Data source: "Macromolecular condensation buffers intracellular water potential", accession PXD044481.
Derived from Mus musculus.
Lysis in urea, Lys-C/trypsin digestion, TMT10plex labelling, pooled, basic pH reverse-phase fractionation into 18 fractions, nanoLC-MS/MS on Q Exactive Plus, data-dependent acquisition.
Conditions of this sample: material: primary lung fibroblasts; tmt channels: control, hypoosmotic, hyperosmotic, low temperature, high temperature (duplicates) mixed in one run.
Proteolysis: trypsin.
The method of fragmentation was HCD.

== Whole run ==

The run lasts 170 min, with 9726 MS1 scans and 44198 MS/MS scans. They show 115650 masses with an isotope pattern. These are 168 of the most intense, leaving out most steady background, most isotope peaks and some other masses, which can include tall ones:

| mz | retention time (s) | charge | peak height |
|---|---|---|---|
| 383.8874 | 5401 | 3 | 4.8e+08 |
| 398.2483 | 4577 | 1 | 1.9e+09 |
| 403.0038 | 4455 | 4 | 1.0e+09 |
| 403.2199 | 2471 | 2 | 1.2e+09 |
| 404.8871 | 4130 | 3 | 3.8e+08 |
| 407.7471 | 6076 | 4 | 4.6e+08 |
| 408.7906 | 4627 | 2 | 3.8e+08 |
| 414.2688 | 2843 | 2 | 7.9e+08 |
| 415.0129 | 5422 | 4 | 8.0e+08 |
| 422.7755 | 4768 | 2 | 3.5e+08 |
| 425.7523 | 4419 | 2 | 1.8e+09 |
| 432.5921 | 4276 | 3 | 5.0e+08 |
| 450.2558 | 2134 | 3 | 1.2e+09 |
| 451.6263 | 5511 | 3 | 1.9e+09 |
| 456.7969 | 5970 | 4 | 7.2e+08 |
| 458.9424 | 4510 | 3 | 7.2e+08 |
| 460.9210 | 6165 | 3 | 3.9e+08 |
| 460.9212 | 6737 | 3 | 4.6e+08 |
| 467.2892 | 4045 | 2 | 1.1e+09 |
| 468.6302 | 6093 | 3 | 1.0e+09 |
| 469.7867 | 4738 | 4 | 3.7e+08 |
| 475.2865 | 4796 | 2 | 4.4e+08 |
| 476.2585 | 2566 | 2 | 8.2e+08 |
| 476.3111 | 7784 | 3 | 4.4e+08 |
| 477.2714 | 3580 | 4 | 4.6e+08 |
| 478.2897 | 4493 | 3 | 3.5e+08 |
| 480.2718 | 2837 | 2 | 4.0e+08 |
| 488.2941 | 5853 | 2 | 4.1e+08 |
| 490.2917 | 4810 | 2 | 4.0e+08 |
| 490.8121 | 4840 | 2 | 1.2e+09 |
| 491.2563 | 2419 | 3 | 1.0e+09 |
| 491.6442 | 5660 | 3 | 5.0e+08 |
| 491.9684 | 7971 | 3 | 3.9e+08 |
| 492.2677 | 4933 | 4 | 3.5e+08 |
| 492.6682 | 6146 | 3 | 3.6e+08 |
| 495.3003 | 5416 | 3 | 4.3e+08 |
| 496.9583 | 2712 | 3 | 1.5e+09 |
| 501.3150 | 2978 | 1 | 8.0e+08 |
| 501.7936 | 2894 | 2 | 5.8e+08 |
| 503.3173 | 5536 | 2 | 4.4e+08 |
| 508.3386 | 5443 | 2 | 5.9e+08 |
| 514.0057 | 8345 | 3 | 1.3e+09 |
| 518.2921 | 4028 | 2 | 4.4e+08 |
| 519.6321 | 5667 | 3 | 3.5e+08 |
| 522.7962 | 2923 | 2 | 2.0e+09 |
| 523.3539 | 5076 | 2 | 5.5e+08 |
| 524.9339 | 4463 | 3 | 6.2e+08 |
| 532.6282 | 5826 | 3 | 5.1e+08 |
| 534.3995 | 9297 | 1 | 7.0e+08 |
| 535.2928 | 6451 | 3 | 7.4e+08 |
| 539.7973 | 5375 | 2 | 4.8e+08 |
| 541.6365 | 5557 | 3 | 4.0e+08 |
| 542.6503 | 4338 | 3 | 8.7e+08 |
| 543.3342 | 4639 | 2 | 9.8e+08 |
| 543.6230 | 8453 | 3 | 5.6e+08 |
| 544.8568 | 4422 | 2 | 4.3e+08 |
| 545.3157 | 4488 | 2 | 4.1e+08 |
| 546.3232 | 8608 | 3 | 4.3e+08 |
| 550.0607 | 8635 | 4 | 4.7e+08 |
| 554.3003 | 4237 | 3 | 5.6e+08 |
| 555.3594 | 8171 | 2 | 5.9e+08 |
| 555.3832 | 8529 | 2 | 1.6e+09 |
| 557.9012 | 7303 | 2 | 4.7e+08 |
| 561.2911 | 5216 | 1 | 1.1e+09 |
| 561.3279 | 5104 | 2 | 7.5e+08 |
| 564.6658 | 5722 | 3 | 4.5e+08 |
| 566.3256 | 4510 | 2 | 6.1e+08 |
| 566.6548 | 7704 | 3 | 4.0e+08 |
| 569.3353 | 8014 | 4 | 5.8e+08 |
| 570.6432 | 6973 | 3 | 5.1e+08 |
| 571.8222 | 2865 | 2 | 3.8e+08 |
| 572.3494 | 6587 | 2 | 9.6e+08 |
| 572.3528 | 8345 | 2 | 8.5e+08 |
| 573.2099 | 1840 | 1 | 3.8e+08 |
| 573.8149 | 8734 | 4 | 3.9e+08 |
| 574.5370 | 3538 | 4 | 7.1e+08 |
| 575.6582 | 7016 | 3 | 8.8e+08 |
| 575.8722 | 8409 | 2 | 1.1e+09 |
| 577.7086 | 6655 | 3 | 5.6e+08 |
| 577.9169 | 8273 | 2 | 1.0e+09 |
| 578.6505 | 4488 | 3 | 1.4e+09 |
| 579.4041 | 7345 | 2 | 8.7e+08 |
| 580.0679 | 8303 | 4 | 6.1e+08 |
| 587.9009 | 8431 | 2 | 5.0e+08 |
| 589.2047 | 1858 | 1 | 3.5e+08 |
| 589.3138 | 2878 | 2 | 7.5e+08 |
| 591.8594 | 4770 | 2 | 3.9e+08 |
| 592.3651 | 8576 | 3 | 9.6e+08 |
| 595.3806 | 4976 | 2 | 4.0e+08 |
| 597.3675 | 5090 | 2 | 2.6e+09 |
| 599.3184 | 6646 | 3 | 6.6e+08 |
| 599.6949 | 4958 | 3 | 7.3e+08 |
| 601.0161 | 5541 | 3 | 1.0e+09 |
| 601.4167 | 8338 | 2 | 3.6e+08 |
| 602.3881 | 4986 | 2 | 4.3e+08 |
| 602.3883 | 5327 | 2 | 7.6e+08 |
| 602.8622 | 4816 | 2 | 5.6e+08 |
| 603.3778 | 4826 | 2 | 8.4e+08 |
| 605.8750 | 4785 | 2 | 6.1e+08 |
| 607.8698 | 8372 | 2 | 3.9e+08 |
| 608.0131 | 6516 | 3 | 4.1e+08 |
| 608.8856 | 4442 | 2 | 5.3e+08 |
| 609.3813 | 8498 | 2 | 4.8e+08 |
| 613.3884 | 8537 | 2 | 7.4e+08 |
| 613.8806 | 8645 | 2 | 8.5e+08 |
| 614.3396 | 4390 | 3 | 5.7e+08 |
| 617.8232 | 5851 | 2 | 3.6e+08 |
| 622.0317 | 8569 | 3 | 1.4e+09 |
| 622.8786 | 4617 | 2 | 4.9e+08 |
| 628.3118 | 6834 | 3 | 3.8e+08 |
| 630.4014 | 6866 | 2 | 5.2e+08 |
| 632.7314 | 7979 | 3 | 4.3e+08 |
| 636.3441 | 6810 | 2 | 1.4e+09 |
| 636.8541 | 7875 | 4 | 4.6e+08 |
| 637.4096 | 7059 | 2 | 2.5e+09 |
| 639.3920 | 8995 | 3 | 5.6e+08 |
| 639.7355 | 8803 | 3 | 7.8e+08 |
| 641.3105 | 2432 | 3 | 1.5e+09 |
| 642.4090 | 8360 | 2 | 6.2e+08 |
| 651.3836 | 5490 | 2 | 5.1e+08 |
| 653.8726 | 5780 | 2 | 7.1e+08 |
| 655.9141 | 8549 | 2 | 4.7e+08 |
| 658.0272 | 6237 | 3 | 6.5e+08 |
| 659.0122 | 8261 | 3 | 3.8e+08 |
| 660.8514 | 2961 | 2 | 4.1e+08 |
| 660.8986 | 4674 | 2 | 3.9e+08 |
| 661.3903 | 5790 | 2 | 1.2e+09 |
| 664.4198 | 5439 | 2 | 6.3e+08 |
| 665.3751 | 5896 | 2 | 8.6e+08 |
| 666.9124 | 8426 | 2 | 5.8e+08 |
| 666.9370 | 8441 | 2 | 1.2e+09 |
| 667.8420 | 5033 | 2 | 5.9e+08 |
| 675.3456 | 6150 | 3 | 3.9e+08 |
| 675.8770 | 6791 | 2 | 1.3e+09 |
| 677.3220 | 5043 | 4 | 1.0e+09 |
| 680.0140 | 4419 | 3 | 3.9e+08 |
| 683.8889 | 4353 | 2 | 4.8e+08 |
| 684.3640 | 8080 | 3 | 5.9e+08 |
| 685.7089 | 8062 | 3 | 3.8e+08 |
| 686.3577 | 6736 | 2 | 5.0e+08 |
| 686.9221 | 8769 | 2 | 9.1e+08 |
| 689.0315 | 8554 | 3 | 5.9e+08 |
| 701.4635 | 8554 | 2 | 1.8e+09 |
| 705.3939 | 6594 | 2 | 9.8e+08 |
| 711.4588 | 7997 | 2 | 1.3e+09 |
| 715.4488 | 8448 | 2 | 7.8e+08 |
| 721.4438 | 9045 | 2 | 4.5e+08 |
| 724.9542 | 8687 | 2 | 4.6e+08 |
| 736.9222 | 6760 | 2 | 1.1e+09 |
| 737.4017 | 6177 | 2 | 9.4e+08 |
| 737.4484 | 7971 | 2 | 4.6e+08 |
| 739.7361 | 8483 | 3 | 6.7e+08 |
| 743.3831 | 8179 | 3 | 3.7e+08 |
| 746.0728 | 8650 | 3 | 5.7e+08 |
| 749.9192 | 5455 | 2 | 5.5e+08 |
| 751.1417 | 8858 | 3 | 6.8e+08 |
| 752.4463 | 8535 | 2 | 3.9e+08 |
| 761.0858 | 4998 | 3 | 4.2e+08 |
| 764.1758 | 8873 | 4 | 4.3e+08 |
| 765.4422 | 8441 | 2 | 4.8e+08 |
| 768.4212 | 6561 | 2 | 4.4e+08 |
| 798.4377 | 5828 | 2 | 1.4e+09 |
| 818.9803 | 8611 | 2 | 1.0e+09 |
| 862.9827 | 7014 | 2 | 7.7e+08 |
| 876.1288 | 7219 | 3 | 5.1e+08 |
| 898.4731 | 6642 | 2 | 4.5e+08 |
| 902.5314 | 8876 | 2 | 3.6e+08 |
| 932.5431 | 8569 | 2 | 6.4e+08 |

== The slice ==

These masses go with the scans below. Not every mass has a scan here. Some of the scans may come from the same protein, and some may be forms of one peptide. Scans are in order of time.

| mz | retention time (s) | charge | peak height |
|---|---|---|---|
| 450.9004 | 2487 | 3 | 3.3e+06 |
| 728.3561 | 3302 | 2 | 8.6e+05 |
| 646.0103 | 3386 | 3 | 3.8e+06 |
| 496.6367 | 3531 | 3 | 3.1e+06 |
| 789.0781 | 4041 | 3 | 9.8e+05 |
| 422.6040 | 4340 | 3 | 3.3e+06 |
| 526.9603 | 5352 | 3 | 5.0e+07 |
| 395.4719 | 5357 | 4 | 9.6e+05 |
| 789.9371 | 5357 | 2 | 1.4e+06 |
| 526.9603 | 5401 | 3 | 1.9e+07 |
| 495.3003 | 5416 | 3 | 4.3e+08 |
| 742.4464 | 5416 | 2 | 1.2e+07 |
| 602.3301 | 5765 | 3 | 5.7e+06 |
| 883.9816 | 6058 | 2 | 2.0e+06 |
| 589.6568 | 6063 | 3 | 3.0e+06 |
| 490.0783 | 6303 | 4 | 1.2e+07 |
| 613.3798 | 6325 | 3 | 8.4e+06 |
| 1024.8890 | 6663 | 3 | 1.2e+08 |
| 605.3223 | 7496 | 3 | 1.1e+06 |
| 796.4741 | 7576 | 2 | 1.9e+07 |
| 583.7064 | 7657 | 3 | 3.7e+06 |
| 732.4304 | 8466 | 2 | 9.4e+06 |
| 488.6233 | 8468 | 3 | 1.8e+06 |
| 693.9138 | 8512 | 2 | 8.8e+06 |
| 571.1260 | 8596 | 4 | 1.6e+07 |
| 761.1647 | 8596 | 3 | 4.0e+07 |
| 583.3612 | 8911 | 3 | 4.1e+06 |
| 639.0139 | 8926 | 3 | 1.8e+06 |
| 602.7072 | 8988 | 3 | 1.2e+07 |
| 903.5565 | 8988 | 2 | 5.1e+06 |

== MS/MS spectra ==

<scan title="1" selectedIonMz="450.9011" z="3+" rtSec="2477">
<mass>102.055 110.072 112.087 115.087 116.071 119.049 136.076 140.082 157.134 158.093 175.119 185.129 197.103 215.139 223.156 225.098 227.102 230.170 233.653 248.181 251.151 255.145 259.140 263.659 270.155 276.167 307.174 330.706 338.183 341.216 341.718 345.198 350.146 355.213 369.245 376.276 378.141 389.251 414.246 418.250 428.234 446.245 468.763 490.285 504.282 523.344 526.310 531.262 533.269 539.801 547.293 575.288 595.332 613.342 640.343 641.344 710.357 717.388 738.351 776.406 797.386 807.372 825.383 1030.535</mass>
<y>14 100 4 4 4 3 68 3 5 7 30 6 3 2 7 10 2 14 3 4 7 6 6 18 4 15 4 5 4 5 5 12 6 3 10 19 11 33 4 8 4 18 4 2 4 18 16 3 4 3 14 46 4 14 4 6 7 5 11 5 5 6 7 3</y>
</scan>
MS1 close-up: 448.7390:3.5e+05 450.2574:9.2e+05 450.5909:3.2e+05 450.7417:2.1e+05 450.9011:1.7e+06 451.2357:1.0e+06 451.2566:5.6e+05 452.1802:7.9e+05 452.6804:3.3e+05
Assigned peaks: 175.119 -> y1 +R | 276.167 -> y2 +T | 389.251 -> y3 +L | 526.310 -> y4 +H | 263.659 -> y4^2 | 613.342 -> y5 +S | 307.174 -> y5^2 | 776.406 -> y6 +Y | 345.198 -> b1 +(tmt)-D | 446.245 -> b2 +T | 575.288 -> b3 +E | 738.351 -> b4 +Y | 825.383 -> b5 +S | 158.093 -> y1-NH3 | 259.140 -> y2-NH3 | 255.145 -> y4-NH3^2 | 595.332 -> y5-H2O | 428.234 -> b2-H2O | 807.372 -> b5-H2O | 418.250 -> a2 | 547.293 -> a3 | 710.357 -> a4 | 797.386 -> a5 | 197.103 -> int. SH-CO | 215.139 -> int. LT | 223.156 -> int. HL-CO | 225.098 -> int. SH | 251.151 -> int. HL | 338.183 -> int. SHL | 102.055 -> imm E | 110.072 -> imm H | 112.087 -> imm R-NH3 | 136.076 -> imm Y | 230.170 -> tag ion
Peptide candidates:
- (tmt)-DTEYSHLTR 0.99
From: Atrial natriuretic peptide receptor 3 (Npr3, P70180)

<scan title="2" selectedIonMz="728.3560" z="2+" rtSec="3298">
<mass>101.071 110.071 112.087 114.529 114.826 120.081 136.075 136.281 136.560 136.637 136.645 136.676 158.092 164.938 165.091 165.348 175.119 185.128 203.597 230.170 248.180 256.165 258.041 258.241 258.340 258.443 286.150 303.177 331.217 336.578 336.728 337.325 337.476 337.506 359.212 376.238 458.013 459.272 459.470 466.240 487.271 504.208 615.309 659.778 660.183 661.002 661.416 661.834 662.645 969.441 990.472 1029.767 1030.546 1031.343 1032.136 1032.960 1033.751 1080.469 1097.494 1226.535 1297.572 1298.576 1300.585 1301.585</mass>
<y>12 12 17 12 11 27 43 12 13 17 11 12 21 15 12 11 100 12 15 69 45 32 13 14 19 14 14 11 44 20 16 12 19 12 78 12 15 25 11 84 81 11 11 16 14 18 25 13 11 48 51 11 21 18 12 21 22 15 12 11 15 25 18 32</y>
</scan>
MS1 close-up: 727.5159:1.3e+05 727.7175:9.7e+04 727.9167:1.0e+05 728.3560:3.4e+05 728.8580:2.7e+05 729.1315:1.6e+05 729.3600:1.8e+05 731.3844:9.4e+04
Assigned peaks: 175.119 -> y1 +R | 303.177 -> y2 +Q | 466.240 -> y3 +Y | 969.441 -> y8 | 1097.494 -> y9 +Q | 359.212 -> b1 +(tmt)-E | 487.271 -> b2 +Q | 990.472 -> b7 | 158.092 -> y1-NH3 | 286.150 -> y2-NH3 | 1080.469 -> y9-NH3 | 331.217 -> a1 | 459.272 -> a2 | 504.208 -> int. PGSFD | 101.071 -> imm Q | 112.087 -> imm R-NH3 | 120.081 -> imm F | 136.075 -> imm Y | 230.170 -> tag ion
Peptide candidates:
- (tmt)-EQPGSFDYQR 0.99
From: DENN domain-containing protein 1A (Dennd1a, Q8K382)

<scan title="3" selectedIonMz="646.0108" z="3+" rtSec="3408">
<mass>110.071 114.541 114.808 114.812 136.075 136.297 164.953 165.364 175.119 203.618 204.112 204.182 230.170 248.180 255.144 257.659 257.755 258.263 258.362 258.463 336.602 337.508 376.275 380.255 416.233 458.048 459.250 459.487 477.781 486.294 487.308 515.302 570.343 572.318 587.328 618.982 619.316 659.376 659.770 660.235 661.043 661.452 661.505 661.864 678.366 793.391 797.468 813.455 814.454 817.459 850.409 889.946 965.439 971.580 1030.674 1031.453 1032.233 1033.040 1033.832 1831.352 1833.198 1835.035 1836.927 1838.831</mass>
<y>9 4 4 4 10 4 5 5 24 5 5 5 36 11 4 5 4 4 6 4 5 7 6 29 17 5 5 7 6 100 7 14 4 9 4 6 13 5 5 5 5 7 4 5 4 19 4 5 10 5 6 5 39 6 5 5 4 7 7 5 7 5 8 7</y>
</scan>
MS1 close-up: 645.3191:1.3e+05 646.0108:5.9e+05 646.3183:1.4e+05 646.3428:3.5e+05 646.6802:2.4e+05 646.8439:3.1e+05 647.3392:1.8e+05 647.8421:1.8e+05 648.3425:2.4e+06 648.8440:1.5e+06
Assigned peaks: 175.119 -> y1 +R | 380.255 -> y4^2 +K(tmt)VQ | 971.580 -> y6 +PD | 486.294 -> y6^2 | 572.318 -> y8^2 +GD | 416.233 -> b2 +(tmt)-GE | 515.302 -> b3 +V | 678.366 -> b4 +Y | 793.391 -> b5 +D | 850.409 -> b6 +G | 965.439 -> b7 +D | 477.781 -> y6-NH3^2 | 487.308 -> a3 | 570.343 -> int. PDK(tmt) | 797.468 -> int. PDK(tmt)VQ | 136.075 -> imm Y | 230.170 -> tag ion
Peptide candidates:
- (tmt)-GEVYDGDPDK(tmt)VQR 0.99
From: Mitochondrial import inner membrane translocase subunit TIM44 (Timm44, O35857)

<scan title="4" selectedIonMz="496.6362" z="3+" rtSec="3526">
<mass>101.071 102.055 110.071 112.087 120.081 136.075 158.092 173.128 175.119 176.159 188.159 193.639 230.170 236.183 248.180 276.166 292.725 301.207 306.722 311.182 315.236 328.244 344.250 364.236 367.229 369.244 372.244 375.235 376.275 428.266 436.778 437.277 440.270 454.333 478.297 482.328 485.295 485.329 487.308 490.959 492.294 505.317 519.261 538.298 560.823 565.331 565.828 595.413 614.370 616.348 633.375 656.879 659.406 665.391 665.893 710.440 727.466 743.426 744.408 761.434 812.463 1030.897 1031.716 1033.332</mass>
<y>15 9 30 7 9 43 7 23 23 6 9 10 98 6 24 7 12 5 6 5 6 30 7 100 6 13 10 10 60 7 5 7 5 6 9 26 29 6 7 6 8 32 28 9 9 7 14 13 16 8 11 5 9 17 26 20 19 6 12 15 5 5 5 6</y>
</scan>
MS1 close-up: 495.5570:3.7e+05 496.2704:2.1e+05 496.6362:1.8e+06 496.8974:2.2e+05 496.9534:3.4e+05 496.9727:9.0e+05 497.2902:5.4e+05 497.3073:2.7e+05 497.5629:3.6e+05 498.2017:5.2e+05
Assigned peaks: 376.275 -> y1 +K(tmt) | 505.317 -> y2 +E | 633.375 -> y3 +Q | 761.434 -> y4 +Q | 193.639 -> b1^2 +(tmt)-R | 306.722 -> b3^2 +LL | 727.466 -> b4 +D | 364.236 -> b4^2 | 428.266 -> b5^2 +Q | 492.294 -> b6^2 +Q | 487.308 -> y2-H2O | 616.348 -> y3-NH3 | 743.426 -> y4-H2O | 744.408 -> y4-NH3 | 482.328 -> b2-NH3 | 595.413 -> b3-NH3 | 710.440 -> b4-NH3 | 490.959 -> precursor-NH3^3 | 101.071 -> imm Q | 102.055 -> imm E | 112.087 -> imm R-NH3 | 230.170 -> tag ion
Peptide candidates:
- (tmt)-RLLDQQEK(tmt) 0.99
From: Solute carrier family 38 member 10 (Slc38a10, Q5I012)

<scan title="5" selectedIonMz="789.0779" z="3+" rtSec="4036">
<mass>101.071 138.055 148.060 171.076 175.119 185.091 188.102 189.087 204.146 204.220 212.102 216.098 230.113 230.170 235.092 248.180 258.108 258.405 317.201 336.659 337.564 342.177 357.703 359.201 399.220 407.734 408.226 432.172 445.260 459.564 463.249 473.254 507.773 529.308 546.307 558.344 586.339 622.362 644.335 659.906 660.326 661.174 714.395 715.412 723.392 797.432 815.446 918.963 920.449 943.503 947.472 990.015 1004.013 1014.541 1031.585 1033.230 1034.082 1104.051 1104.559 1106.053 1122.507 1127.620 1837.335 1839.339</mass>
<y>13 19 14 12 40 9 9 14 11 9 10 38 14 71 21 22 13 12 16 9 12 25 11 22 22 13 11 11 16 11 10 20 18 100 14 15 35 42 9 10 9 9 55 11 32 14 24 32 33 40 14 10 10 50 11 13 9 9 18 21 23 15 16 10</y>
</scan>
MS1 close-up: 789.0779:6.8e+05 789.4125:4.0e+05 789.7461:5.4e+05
Assigned peaks: 175.119 -> y1 +R | 359.201 -> y3 +PS | 529.308 -> y5 +GI | 644.335 -> y6 +D | 622.362 -> y9^2 +LK(tmt)E | 723.392 -> y11^2 +SD | 317.201 -> b1 +(tmt)-S | 445.260 -> b2 +Q | 546.307 -> b3 +T | 920.449 -> b7 | 1122.507 -> b9 +SD | 918.963 -> b13^2 | 947.472 -> b14^2 +G | 1004.013 -> b15^2 +I | 342.177 -> y3-NH3 | 715.412 -> int. DLK(tmt)E | 101.071 -> imm Q | 230.170 -> tag ion
Peptide candidates:
- (tmt)-SQTSTADSDLK(tmt)EDGIPSR 0.99
From: MAP/microtubule affinity-regulating kinase 3 (Mark3, Q03141)
Looks chimeric with: (tmt)-ENIQTQALNTSE (2+, m/z 788.90): 148.060 -> y1 | 235.092 -> y2 | 473.254 -> b2 | 586.339 -> b3 | 714.395 -> b4 | 815.446 -> b5 | 943.503 -> b6 | 1014.541 -> b7 | 1127.620 -> b8

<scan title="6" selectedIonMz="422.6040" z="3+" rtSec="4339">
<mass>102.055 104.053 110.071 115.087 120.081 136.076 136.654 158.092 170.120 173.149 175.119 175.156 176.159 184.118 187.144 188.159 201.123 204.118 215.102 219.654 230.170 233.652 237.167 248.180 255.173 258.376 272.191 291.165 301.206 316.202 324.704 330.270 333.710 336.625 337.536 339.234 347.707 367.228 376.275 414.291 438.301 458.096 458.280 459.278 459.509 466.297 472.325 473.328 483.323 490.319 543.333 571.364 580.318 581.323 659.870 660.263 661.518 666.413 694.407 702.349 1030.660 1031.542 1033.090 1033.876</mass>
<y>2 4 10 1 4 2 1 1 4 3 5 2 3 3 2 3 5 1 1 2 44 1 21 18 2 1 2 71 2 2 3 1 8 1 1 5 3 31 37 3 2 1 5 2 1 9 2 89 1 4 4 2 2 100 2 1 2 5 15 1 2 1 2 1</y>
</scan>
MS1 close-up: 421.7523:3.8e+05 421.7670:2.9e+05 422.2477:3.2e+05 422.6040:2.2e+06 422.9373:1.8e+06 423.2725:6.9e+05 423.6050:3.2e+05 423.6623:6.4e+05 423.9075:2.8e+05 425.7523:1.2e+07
Assigned peaks: 376.275 -> y1 +K(tmt) | 473.328 -> y2 +P | 237.167 -> y2^2 | 367.228 -> b1 +(tmt)-H | 184.118 -> b1^2 | 466.297 -> b2 +V | 233.652 -> b2^2 | 581.323 -> b3 +D | 291.165 -> b3^2 | 694.407 -> b4 +I | 347.707 -> b4^2 | 339.234 -> a1 | 438.301 -> a2 | 666.413 -> a4 | 215.102 -> int. VD | 110.071 -> imm H | 230.170 -> tag ion
Peptide candidates:
- (tmt)-HVDIVPK(tmt) 0.99
From: Ectopic P granules protein 5 homolog (Epg5, Q80TA9)

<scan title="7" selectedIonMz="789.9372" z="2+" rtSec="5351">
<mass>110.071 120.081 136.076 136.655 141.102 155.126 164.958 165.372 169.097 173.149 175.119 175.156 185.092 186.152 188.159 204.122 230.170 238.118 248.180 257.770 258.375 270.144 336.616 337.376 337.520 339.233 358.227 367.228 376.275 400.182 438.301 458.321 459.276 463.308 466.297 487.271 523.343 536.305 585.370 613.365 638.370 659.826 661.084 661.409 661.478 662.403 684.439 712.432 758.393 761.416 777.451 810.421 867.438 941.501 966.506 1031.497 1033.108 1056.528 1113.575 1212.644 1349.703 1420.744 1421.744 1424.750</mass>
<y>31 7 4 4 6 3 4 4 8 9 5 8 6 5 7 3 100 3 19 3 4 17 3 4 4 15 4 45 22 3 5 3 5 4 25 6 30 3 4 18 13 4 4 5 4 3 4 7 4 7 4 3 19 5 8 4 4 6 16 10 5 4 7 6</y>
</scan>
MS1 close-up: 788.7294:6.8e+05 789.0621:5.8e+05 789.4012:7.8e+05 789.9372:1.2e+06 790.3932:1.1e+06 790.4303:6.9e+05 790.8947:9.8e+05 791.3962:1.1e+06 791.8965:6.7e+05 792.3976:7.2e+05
Assigned peaks: 376.275 -> y1 +K(tmt) | 523.343 -> y2 +F | 638.370 -> y3 +D | 810.421 -> y5 +GD | 867.438 -> y6 +G | 966.506 -> y7 +V | 1113.575 -> y8 +F | 1212.644 -> y9 +V | 367.228 -> b1 +(tmt)-H | 466.297 -> b2 +V | 613.365 -> b3 +F | 712.432 -> b4 +V | 941.501 -> b7 +GGD | 1056.528 -> b8 +D | 339.233 -> a1 | 438.301 -> a2 | 585.370 -> a3 | 684.439 -> a4 | 110.071 -> imm H | 120.081 -> imm F | 230.170 -> tag ion
Peptide candidates:
- (tmt)-HVFVGGDDFK(tmt) 0.99
From: Inositol-3-phosphate synthase 1 (Isyna1, Q9JHU9)

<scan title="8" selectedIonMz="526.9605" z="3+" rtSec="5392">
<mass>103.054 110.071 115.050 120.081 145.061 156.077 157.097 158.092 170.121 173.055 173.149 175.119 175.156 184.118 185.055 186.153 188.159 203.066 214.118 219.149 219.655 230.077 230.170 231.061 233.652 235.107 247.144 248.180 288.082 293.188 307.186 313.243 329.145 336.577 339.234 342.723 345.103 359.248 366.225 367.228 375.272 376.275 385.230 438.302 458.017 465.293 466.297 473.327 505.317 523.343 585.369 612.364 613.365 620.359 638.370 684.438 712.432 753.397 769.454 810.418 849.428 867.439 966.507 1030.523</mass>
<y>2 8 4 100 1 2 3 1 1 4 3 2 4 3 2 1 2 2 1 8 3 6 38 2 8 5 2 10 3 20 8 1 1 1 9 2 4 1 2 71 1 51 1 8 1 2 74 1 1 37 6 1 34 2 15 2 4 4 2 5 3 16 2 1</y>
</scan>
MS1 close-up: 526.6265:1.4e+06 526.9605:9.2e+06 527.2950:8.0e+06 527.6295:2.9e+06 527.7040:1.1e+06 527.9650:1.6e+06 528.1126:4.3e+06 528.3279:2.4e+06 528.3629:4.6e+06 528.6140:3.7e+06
The same neutral mass as scan 7, at another charge. The peaks in common include that scan's b3, b4, y1, y2, y3, y5, y6 and y7.
Assigned peaks: 376.275 -> y1 +K(tmt) | 523.343 -> y2 +F | 638.370 -> y3 +D | 753.397 -> y4 +D | 810.418 -> y5 +G | 867.439 -> y6 +G | 966.507 -> y7 +V | 367.228 -> b1 +(tmt)-H | 184.118 -> b1^2 | 466.297 -> b2 +V | 233.652 -> b2^2 | 613.365 -> b3 +F | 307.186 -> b3^2 | 712.432 -> b4 +V | 769.454 -> b5 +G | 385.230 -> b5^2 | 359.248 -> y1-NH3 | 620.359 -> y3-H2O | 849.428 -> y6-H2O | 339.234 -> a1 | 438.302 -> a2 | 585.369 -> a3 | 684.438 -> a4 | 115.050 -> int. GG | 145.061 -> int. GD-CO | 157.097 -> int. VG | 173.055 -> int. GD | 203.066 -> int. DD-CO | 214.118 -> int. VGG | 219.149 -> int. VF-CO | 230.077 -> int. GGD | 231.061 -> int. DD | 247.144 -> int. VF | 288.082 -> int. GDD | 329.145 -> int. VGGD | 345.103 -> int. GGDD | 110.071 -> imm H | 120.081 -> imm F | 230.170 -> tag ion
Peptide candidates:
- (tmt)-HVFVGGDDFK(tmt) 0.99
From: Inositol-3-phosphate synthase 1 (Isyna1, Q9JHU9)

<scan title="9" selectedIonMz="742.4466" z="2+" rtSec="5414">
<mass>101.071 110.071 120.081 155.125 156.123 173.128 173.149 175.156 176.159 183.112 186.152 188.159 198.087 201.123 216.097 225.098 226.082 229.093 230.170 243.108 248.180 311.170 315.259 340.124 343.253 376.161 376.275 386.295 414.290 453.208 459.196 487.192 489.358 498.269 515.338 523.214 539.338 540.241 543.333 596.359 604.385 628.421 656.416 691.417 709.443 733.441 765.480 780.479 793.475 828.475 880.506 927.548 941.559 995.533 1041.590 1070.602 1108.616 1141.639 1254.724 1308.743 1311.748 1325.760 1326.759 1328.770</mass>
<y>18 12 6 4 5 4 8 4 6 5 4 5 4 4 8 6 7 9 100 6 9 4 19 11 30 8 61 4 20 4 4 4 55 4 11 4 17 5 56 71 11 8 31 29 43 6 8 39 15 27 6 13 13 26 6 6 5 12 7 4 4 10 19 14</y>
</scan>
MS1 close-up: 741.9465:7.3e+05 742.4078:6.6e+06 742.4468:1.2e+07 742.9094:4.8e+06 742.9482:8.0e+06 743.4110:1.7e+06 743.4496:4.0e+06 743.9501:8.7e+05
Assigned peaks: 376.275 -> y1 +K(tmt) | 489.358 -> y2 +L | 604.385 -> y3 +D | 691.417 -> y4 +S | 828.475 -> y5 +H | 941.559 -> y6 +L | 1070.602 -> y7 +E | 1141.639 -> y8 +A | 343.253 -> b1 +(tmt)-L | 414.290 -> b2 +A | 543.333 -> b3 +E | 656.416 -> b4 +L | 793.475 -> b5 +H | 880.506 -> b6 +S | 995.533 -> b7 +D | 498.269 -> b7^2 | 1108.616 -> b8 +L | 315.259 -> a1 | 386.295 -> a2 | 515.338 -> a3 | 628.421 -> a4 | 765.480 -> a5 | 733.441 -> precursor-H2O^2 | 225.098 -> int. HS | 340.124 -> int. HSD | 453.208 -> int. LHSD | 110.071 -> imm H | 230.170 -> tag ion
Peptide candidates:
- (tmt)-LAELHSDLK(tmt) 0.99
From: Alpha-2-macroglobulin receptor-associated protein (Lrpap1, P55302)

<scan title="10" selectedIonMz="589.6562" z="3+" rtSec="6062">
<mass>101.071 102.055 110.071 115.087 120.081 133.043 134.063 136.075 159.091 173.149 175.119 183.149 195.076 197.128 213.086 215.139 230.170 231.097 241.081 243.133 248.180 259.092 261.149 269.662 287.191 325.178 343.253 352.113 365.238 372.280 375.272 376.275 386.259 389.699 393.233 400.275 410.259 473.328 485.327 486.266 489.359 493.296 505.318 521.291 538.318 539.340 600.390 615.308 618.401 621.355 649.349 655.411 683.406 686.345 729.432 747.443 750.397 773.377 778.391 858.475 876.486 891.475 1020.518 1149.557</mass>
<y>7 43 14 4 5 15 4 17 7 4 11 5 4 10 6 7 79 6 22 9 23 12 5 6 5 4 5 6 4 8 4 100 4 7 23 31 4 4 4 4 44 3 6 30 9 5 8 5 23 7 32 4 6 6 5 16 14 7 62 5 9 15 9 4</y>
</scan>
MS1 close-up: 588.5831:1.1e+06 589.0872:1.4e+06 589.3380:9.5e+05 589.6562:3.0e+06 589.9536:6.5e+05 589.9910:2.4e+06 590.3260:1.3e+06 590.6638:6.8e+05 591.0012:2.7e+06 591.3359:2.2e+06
Assigned peaks: 376.275 -> y1 +K(tmt) | 489.359 -> y2 +I | 618.401 -> y3 +E | 747.443 -> y4 +E | 876.486 -> y5 +E | 393.233 -> b1 +(tmt)-Y | 521.291 -> b2 +Q | 649.349 -> b3 +Q | 778.391 -> b4 +E | 891.475 -> b5 +L | 1020.518 -> b6 +E | 1149.557 -> b7 +E | 600.390 -> y3-H2O | 729.432 -> y4-H2O | 858.475 -> y5-H2O | 365.238 -> a1 | 493.296 -> a2 | 621.355 -> a3 | 750.397 -> a4 | 215.139 -> int. EL-CO | 231.097 -> int. EE-CO | 241.081 -> int. EE-H2O | 243.133 -> int. EL | 259.092 -> int. EE | 101.071 -> imm Q | 102.055 -> imm E | 136.075 -> imm Y | 230.170 -> tag ion
Peptide candidates:
- (tmt)-YQQELEEEIK(tmt) 0.99
From: Atlastin-3 (Atl3, Q91YH5)

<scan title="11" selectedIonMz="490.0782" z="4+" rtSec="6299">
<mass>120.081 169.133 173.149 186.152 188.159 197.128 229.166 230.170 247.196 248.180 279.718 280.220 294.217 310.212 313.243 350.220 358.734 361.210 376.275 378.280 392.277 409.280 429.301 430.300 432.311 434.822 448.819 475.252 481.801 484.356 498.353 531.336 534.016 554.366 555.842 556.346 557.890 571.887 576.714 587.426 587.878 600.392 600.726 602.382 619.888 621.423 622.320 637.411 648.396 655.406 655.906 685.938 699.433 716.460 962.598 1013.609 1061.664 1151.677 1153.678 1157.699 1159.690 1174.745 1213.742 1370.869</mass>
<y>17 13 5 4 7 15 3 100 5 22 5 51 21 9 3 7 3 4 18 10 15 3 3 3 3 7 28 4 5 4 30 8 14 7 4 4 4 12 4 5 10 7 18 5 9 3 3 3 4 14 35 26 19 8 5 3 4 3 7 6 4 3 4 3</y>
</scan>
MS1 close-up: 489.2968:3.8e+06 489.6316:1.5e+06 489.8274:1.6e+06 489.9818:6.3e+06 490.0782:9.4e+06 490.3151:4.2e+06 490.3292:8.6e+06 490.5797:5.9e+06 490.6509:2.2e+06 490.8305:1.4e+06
Assigned peaks: 376.275 -> y1 +K(tmt) | 716.460 -> y4 +PSR | 358.734 -> y4^2 | 962.598 -> y6 +FV | 481.801 -> y6^2 | 1061.664 -> y7 +V | 531.336 -> y7^2 | 1174.745 -> y8 +I | 587.878 -> y8^2 | 637.411 -> y9^2 +V | 1370.869 -> y10 +P | 685.938 -> y10^2 | 587.426 -> b1 +(tmt)-K(tmt) | 294.217 -> b1^2 | 392.277 -> b3^2 +PV | 448.819 -> b4^2 +I | 498.353 -> b5^2 +V | 571.887 -> b6^2 +F | 621.423 -> b7^2 +V | 602.382 -> y3-NH3 | 699.433 -> y4-NH3 | 350.220 -> y4-NH3^2 | 310.212 -> int. PVI | 409.280 -> int. PVIV | 556.346 -> int. PVIVF | 120.081 -> imm F | 230.170 -> tag ion
Peptide candidates:
- (tmt)-K(tmt)PVIVFVPSRK(tmt) 0.99
From: U5 small nuclear ribonucleoprotein 200 kDa helicase (Snrnp200, Q6P4T2)

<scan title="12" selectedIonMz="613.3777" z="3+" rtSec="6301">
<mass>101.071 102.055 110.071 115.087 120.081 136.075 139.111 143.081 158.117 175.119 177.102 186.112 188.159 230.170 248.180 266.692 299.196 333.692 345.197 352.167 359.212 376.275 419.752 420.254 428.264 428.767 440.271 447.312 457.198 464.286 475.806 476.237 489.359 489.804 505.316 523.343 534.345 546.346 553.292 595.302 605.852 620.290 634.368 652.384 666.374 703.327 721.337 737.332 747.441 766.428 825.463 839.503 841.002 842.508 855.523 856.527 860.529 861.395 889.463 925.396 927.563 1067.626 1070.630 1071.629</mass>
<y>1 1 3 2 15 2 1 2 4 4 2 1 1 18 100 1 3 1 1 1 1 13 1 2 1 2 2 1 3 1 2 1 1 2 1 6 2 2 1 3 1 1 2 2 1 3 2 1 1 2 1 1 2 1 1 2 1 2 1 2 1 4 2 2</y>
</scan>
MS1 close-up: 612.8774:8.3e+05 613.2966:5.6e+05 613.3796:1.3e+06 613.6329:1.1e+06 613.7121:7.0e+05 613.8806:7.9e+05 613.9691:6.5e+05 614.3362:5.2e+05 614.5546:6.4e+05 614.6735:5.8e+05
Assigned peaks: 376.275 -> y1 +K(tmt) | 505.316 -> y2 +E | 634.368 -> y3 +E | 747.441 -> y4 +L | 860.529 -> y5 +L | 359.212 -> b1 +(tmt)-E | 440.271 -> b3^2 +K(tmt)Y | 489.804 -> b4^2 +V | 546.346 -> b5^2 +L | 842.508 -> y5-H2O | 102.055 -> imm E | 136.075 -> imm Y | 230.170 -> tag ion
Peptide candidates:
- (tmt)-EK(tmt)YVLLEEK(tmt) 0.90
From: Alpha-2-macroglobulin receptor-associated protein (Lrpap1, P55302)

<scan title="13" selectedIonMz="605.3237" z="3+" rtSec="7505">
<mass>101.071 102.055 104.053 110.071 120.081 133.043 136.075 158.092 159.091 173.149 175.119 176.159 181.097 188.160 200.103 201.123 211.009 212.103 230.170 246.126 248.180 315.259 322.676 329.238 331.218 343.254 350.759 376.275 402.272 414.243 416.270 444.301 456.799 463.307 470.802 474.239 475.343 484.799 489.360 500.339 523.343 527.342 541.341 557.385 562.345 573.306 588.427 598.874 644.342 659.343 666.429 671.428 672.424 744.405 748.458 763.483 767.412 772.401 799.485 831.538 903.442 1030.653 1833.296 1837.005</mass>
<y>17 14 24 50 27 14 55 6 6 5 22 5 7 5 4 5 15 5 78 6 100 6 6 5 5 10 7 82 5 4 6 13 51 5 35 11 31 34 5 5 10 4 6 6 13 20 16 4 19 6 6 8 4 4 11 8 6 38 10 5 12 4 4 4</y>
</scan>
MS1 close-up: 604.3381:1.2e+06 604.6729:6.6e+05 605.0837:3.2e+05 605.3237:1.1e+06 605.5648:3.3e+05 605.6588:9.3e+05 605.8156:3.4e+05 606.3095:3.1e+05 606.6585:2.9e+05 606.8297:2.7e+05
Assigned peaks: 376.275 -> y1 +K(tmt) | 475.343 -> y2 +V | 588.427 -> y3 +L | 748.458 -> y4 +C(cam) | 474.239 -> b2 +(tmt)-DE | 573.306 -> b3 +V | 644.342 -> b4 +A | 772.401 -> b5 +Q | 903.442 -> b6 +M | 744.405 -> a5 | 101.071 -> imm Q | 102.055 -> imm E | 104.053 -> imm M | 133.043 -> imm C(cam) | 136.075 -> imm Y | 230.170 -> tag ion
Peptide candidates:
- (tmt)-DEVAQMYC(cam)LVK(tmt) 0.99
From: Phosphatidylinositol 4,5-bisphosphate 3-kinase catalytic subunit alpha isoform (Pik3ca, P42337)

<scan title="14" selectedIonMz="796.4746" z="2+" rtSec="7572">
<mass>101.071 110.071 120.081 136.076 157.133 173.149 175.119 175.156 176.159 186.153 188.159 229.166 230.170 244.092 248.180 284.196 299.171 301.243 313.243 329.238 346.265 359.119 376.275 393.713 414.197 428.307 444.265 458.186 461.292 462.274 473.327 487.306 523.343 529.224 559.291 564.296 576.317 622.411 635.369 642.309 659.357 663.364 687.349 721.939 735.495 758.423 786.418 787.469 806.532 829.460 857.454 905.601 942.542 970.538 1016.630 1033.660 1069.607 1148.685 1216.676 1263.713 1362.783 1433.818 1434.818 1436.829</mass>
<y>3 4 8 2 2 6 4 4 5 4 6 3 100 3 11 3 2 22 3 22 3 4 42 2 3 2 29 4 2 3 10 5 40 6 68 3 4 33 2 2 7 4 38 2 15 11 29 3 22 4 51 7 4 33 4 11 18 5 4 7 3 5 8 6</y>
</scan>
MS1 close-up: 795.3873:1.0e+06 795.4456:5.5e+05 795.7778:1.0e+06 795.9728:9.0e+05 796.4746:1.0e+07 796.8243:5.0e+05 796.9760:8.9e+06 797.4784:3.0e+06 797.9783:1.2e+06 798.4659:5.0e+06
Assigned peaks: 376.275 -> y1 +K(tmt) | 523.343 -> y2 +F | 622.411 -> y3 +V | 735.495 -> y4 +I | 806.532 -> y5 +A | 905.601 -> y6 +V | 1033.660 -> y7 +Q | 1148.685 -> y8 +D | 1263.713 -> y9 +D | 329.238 -> b1 +(tmt)-V | 444.265 -> b2 +D | 559.291 -> b3 +D | 687.349 -> b4 +Q | 786.418 -> b5 +V | 857.454 -> b6 +A | 970.538 -> b7 +I | 1069.607 -> b8 +V | 1216.676 -> b9 +F | 1016.630 -> y7-NH3 | 301.243 -> a1 | 659.357 -> a4 | 758.423 -> a5 | 829.460 -> a6 | 942.542 -> a7 | 787.469 -> precursor-H2O^2 | 244.092 -> int. DQ | 284.196 -> int. VAI | 299.171 -> int. QVA | 359.119 -> int. DDQ | 414.197 -> int. DQVA | 458.186 -> int. DDQV | 101.071 -> imm Q | 120.081 -> imm F | 230.170 -> tag ion
Peptide candidates:
- (tmt)-VDDQVAIVFK(tmt) 0.99
From: Serine/threonine-protein phosphatase 2A activator (Ptpa, P58389)

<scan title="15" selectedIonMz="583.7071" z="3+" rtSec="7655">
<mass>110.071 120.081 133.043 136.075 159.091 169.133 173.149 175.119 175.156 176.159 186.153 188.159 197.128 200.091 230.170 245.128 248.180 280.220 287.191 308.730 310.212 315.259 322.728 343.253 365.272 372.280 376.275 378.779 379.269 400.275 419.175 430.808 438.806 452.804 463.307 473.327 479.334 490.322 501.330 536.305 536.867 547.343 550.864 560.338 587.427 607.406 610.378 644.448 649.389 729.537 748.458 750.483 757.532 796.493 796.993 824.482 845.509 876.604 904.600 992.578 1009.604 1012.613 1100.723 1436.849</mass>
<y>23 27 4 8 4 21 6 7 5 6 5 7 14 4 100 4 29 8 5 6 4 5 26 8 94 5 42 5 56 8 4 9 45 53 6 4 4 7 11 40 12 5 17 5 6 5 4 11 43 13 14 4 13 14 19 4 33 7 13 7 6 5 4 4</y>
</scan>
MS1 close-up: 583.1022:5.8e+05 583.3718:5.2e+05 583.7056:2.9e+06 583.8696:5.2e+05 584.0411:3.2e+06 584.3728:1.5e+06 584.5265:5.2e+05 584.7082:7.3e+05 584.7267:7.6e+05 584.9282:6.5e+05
Assigned peaks: 376.275 -> y1 +K(tmt) | 490.322 -> y2 +N | 845.509 -> y5 +QLN | 992.578 -> y6 +F | 587.427 -> b1 +(tmt)-K(tmt) | 757.532 -> b3 +AV | 379.269 -> b3^2 | 904.600 -> b4 +F | 452.804 -> b4^2 | 729.537 -> a3 | 876.604 -> a4 | 120.081 -> imm F | 230.170 -> tag ion
Peptide candidates:
- (tmt)-K(tmt)AVFQLNNK(tmt) 0.80
From: EF-hand calcium binding domain 3 (Efcab3, A0A1D5RLM8), if the peptide is right

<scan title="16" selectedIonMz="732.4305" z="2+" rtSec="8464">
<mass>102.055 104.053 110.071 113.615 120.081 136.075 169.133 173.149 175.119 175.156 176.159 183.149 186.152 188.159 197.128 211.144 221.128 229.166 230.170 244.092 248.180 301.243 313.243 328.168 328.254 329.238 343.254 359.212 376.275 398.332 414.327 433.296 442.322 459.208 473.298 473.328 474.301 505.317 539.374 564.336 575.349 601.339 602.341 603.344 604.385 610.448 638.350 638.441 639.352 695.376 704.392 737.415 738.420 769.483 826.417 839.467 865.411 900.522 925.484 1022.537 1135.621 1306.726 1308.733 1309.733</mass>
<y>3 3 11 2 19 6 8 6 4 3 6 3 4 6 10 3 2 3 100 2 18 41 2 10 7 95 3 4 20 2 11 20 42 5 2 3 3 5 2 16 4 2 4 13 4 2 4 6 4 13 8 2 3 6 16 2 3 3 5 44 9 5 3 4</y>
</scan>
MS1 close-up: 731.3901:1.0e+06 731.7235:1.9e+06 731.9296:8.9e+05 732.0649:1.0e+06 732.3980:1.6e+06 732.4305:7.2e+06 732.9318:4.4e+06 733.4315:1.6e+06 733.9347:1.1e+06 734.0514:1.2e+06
Assigned peaks: 376.275 -> y1 +K(tmt) | 433.296 -> y2 +G | 564.336 -> y3 +M | 695.376 -> y4 +M | 826.417 -> y5 +M | 925.484 -> y6 +V | 1022.537 -> y7 +P | 1135.621 -> y8 +I | 329.238 -> b1 +(tmt)-V | 442.322 -> b2 +I | 539.374 -> b3 +P | 638.441 -> b4 +V | 769.483 -> b5 +M | 900.522 -> b6 +M | 301.243 -> a1 | 414.327 -> a2 | 610.448 -> a4 | 169.133 -> int. PV-CO | 183.149 -> int. IP-CO | 197.128 -> int. PV | 211.144 -> int. IP | 328.168 -> int. PVM | 459.208 -> int. PVMM | 104.053 -> imm M | 230.170 -> tag ion
Peptide candidates:
- (tmt)-VIPVMMMGK(tmt) 0.99
From: Adenosine 3'-phospho 5'-phosphosulfate transporter 1 (Slc35b2, Q91ZN5)

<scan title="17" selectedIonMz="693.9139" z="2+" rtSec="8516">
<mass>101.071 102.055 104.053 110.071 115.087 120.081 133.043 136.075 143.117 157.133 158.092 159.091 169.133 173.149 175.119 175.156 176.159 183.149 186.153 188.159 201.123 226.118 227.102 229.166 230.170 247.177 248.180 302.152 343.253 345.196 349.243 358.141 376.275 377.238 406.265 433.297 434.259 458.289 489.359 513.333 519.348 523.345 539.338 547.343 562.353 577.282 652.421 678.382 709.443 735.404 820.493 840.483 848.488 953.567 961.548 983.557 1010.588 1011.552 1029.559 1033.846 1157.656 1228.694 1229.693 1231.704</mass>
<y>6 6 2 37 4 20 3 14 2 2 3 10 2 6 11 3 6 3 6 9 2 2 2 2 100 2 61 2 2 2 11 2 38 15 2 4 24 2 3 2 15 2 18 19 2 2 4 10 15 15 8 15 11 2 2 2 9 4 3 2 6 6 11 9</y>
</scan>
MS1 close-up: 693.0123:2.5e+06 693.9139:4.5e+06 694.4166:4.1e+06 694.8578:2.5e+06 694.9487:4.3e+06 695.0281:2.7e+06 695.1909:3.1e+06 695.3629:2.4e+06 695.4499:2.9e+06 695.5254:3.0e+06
Assigned peaks: 376.275 -> y1 +K(tmt) | 539.338 -> y2 +Y | 652.421 -> y3 +L | 709.443 -> y4 +G | 840.483 -> y5 +M | 953.567 -> y6 +I | 1010.588 -> y7 +G | 377.238 -> b1 +(tmt)-F | 434.259 -> b2 +G | 547.343 -> b3 +I | 678.382 -> b4 +M | 735.404 -> b5 +G | 848.488 -> b6 +L | 1011.552 -> b7 +Y | 349.243 -> a1 | 406.265 -> a2 | 519.348 -> a3 | 820.493 -> a6 | 983.557 -> a7 | 302.152 -> int. GIM | 104.053 -> imm M | 120.081 -> imm F | 136.075 -> imm Y | 230.170 -> tag ion
Peptide candidates:
- (tmt)-FGIMGLYK(tmt) 0.99
From: Peroxisomal membrane protein PMP34 (Slc25a17, O70579)

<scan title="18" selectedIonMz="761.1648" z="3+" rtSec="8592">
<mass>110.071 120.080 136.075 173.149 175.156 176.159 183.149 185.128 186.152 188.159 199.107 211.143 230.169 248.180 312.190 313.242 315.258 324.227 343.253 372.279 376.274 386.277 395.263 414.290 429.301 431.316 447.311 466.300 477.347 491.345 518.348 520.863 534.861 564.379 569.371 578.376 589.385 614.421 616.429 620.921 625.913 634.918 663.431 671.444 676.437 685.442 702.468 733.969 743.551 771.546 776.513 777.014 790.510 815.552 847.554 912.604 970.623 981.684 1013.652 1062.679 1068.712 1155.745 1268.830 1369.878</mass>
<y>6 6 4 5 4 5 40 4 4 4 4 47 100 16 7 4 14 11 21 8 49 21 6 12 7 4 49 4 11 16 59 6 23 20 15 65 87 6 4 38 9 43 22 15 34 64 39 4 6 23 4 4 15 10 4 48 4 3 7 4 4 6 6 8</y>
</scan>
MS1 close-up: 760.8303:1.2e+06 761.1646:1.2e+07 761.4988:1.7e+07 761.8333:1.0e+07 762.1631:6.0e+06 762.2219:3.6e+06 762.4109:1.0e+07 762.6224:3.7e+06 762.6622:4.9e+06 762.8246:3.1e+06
Assigned peaks: 376.274 -> y1 +K(tmt) | 447.311 -> y2 +A | 518.348 -> y3 +A | 589.385 -> y4 +A | 702.468 -> y5 +I | 815.552 -> y6 +L | 912.604 -> y7 +P | 1013.652 -> y8 +T | 343.253 -> b1 +(tmt)-I | 414.290 -> b2 +A | 771.546 -> b3 +K(tmt) | 386.277 -> b3^2 | 981.684 -> b5 +PL | 491.345 -> b5^2 | 1068.712 -> b6 +S | 534.861 -> b6^2 | 1155.745 -> b7 +S | 578.376 -> b7^2 | 1268.830 -> b8 +L | 634.918 -> b8^2 | 1369.878 -> b9 +T | 685.442 -> b9^2 | 733.969 -> b10^2 +P | 790.510 -> b11^2 +L | 429.301 -> y2-H2O | 569.371 -> b7-H2O^2 | 625.913 -> b8-H2O^2 | 676.437 -> b9-H2O^2 | 315.258 -> a1 | 743.551 -> a3 | 183.149 -> int. PL-CO | 185.128 -> int. IA | 199.107 -> int. TP | 211.143 -> int. PL | 312.190 -> int. LTP | 324.227 -> int. PLI | 395.263 -> int. PLIA | 466.300 -> int. PLIAA | 230.169 -> tag ion
Peptide candidates:
- (tmt)-IAK(tmt)PLSSLTPLIAAAK(tmt) 0.99
From: non-specific serine/threonine protein kinase (Pak1, G5E884)

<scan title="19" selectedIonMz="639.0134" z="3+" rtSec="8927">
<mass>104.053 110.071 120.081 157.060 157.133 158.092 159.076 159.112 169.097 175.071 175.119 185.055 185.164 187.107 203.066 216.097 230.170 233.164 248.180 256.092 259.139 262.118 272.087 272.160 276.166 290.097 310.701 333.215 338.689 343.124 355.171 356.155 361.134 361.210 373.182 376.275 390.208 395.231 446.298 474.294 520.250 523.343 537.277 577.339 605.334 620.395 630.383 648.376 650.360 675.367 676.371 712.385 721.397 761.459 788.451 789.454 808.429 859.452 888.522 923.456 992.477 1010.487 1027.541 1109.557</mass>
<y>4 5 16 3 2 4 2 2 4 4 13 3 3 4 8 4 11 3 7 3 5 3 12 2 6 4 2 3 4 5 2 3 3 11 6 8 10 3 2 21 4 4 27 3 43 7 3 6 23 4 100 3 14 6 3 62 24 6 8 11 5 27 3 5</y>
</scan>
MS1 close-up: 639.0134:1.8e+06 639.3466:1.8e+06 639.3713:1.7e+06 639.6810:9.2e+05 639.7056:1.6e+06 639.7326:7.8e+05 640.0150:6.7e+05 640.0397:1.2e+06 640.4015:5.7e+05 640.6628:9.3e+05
Assigned peaks: none
Peptide candidates: unknown

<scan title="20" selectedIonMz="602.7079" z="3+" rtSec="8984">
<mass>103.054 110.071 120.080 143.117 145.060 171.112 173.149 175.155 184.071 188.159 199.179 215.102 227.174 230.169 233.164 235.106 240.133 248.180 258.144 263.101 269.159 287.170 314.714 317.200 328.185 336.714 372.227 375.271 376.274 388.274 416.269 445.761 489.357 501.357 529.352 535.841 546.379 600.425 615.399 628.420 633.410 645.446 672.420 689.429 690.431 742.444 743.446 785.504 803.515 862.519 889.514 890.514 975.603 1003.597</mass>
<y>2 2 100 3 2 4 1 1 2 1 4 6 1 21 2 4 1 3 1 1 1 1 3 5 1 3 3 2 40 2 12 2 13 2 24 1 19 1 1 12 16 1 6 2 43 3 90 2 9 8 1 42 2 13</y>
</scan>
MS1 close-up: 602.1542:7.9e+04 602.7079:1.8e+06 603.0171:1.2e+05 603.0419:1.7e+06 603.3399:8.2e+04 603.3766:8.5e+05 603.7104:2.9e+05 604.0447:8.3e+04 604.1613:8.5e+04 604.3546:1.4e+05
Assigned peaks: 376.274 -> y1 +K(tmt) | 489.357 -> y2 +L | 546.379 -> y3 +G | 633.410 -> y4 +S | 690.431 -> y5 +G | 803.515 -> y6 +I | 317.200 -> b1 +(tmt)-S | 416.269 -> b2 +V | 529.352 -> b3 +L | 628.420 -> b4 +V | 743.446 -> b5 +D | 890.514 -> b6 +F | 1003.597 -> b7 +L | 615.399 -> y4-H2O | 672.420 -> y5-H2O | 336.714 -> y5-H2O^2 | 785.504 -> y6-H2O | 388.274 -> a2 | 501.357 -> a3 | 600.425 -> a4 | 862.519 -> a6 | 975.603 -> a7 | 143.117 -> int. IG-CO | 145.060 -> int. GS | 171.112 -> int. IG | 199.179 -> int. LI-CO | 215.102 -> int. VD | 227.174 -> int. LI | 235.106 -> int. DF-CO | 240.133 -> int. IGS-H2O | 258.144 -> int. IGS | 263.101 -> int. DF | 328.185 -> int. LVD | 120.080 -> imm F | 230.169 -> tag ion
Peptide candidates:
- (tmt)-SVLVDFLIGSGLK(tmt) 0.99
From: Inositol-3-phosphate synthase 1 (Isyna1, Q9JHU9)

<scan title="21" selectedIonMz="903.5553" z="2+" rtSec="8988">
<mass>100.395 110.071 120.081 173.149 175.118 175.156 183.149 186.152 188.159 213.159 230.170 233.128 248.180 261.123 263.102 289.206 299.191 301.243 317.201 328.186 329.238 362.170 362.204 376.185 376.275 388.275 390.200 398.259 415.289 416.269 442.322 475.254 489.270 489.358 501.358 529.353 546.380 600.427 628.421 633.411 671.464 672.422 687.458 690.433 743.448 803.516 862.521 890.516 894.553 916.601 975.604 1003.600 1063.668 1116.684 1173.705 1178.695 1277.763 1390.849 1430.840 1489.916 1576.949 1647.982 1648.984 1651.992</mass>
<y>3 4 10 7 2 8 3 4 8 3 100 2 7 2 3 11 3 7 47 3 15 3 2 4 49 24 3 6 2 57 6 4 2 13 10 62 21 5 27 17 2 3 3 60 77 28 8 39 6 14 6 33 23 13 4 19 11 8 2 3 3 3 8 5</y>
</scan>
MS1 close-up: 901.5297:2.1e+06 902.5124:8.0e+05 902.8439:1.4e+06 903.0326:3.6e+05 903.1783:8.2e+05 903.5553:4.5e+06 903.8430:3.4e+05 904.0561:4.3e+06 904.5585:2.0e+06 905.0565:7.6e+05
Same neutral mass as scan 20, in a different charge state and at about the same time. Shared peaks include that scan's b6, b7, y1, y2, y3, y4, y5 and y6.
Assigned peaks: 376.275 -> y1 +K(tmt) | 489.358 -> y2 +L | 546.380 -> y3 +G | 633.411 -> y4 +S | 690.433 -> y5 +G | 803.516 -> y6 +I | 916.601 -> y7 +L | 1063.668 -> y8 +F | 1178.695 -> y9 +D | 1277.763 -> y10 +V | 1390.849 -> y11 +L | 1489.916 -> y12 +V | 317.201 -> b1 +(tmt)-S | 416.269 -> b2 +V | 529.353 -> b3 +L | 628.421 -> b4 +V | 743.448 -> b5 +D | 890.516 -> b6 +F | 1003.600 -> b7 +L | 1116.684 -> b8 +I | 1173.705 -> b9 +G | 1430.840 -> b12 +SGL | 672.422 -> y5-H2O | 398.259 -> b2-H2O | 289.206 -> a1 | 388.275 -> a2 | 501.358 -> a3 | 600.427 -> a4 | 862.521 -> a6 | 975.604 -> a7 | 894.553 -> precursor-H2O^2 | 213.159 -> int. VL | 263.102 -> int. DF | 328.186 -> int. LVD | 362.170 -> int. VDF | 376.185 -> int. DFL | 475.254 -> int. LVDF | 489.270 -> int. DFLI | 120.081 -> imm F | 230.170 -> tag ion
Peptide candidates:
- (tmt)-SVLVDFLIGSGLK(tmt) 0.99
From: Inositol-3-phosphate synthase 1 (Isyna1, Q9JHU9)

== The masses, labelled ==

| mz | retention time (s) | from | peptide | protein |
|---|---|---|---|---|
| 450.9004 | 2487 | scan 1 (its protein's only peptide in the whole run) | (tmt)-DTEYSHLTR | Npr3 (rests on one peptide) |
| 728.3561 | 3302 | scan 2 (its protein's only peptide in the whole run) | (tmt)-EQPGSFDYQR | Dennd1a (rests on one peptide) |
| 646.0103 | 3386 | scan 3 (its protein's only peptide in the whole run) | (tmt)-GEVYDGDPDK(tmt)VQR | Timm44 (rests on one peptide) |
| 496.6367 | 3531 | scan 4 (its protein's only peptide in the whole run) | (tmt)-RLLDQQEK(tmt) | Slc38a10 (rests on one peptide) |
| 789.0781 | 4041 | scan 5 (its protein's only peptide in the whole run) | (tmt)-SQTSTADSDLK(tmt)EDGIPSR | Mark3 (rests on one peptide) |
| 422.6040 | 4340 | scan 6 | (tmt)-HVDIVPK(tmt) | Epg5 |
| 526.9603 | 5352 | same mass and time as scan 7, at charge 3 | (tmt)-HVFVGGDDFK(tmt) | Isyna1 |
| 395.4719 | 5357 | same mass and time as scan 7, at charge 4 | (tmt)-HVFVGGDDFK(tmt) | Isyna1 |
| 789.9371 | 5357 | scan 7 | (tmt)-HVFVGGDDFK(tmt) | Isyna1 |
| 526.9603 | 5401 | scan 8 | (tmt)-HVFVGGDDFK(tmt) | Isyna1 |
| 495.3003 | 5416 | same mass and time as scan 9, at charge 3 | (tmt)-LAELHSDLK(tmt) | Lrpap1 |
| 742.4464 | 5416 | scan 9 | (tmt)-LAELHSDLK(tmt) | Lrpap1 |
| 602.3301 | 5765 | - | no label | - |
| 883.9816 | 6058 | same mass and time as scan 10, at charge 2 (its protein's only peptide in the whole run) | (tmt)-YQQELEEEIK(tmt) | Atl3 (rests on one peptide) |
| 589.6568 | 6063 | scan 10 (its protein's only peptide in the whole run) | (tmt)-YQQELEEEIK(tmt) | Atl3 (rests on one peptide) |
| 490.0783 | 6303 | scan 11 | (tmt)-K(tmt)PVIVFVPSRK(tmt) | Snrnp200 |
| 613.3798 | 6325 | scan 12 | (tmt)-EK(tmt)YVLLEEK(tmt) | Lrpap1 |
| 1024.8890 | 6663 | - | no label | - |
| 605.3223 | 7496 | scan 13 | (tmt)-DEVAQMYC(cam)LVK(tmt) | Pik3ca |
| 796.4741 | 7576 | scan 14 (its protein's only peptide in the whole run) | (tmt)-VDDQVAIVFK(tmt) | Ptpa (rests on one peptide) |
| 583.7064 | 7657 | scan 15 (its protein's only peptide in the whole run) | (tmt)-K(tmt)AVFQLNNK(tmt) (uncertain) | Efcab3, if the peptide is right (rests on one peptide) |
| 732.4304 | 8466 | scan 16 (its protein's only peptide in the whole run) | (tmt)-VIPVMMMGK(tmt) | Slc35b2 (rests on one peptide) |
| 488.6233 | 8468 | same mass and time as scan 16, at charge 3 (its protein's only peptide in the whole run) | (tmt)-VIPVMMMGK(tmt) | Slc35b2 (rests on one peptide) |
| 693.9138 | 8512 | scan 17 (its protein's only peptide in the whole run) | (tmt)-FGIMGLYK(tmt) | Slc25a17 (rests on one peptide) |
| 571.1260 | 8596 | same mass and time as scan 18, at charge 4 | (tmt)-IAK(tmt)PLSSLTPLIAAAK(tmt) | Pak1 |
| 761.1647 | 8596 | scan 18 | (tmt)-IAK(tmt)PLSSLTPLIAAAK(tmt) | Pak1 |
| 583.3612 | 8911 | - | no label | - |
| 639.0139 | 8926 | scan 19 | no label | - |
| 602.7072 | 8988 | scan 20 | (tmt)-SVLVDFLIGSGLK(tmt) | Isyna1 |
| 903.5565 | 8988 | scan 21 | (tmt)-SVLVDFLIGSGLK(tmt) | Isyna1 |

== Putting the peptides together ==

- Scans 7, 8, 20 and 21: 2 peptides of Inositol-3-phosphate synthase 1 (Isyna1, Q9JHU9). These scans cover residues 296-305 and 313-325 of its 557 residues.
- Scans 9 and 12: 2 peptides of Alpha-2-macroglobulin receptor-associated protein (Lrpap1, P55302). These scans cover residues 79-87 and 325-333 of its 360 residues.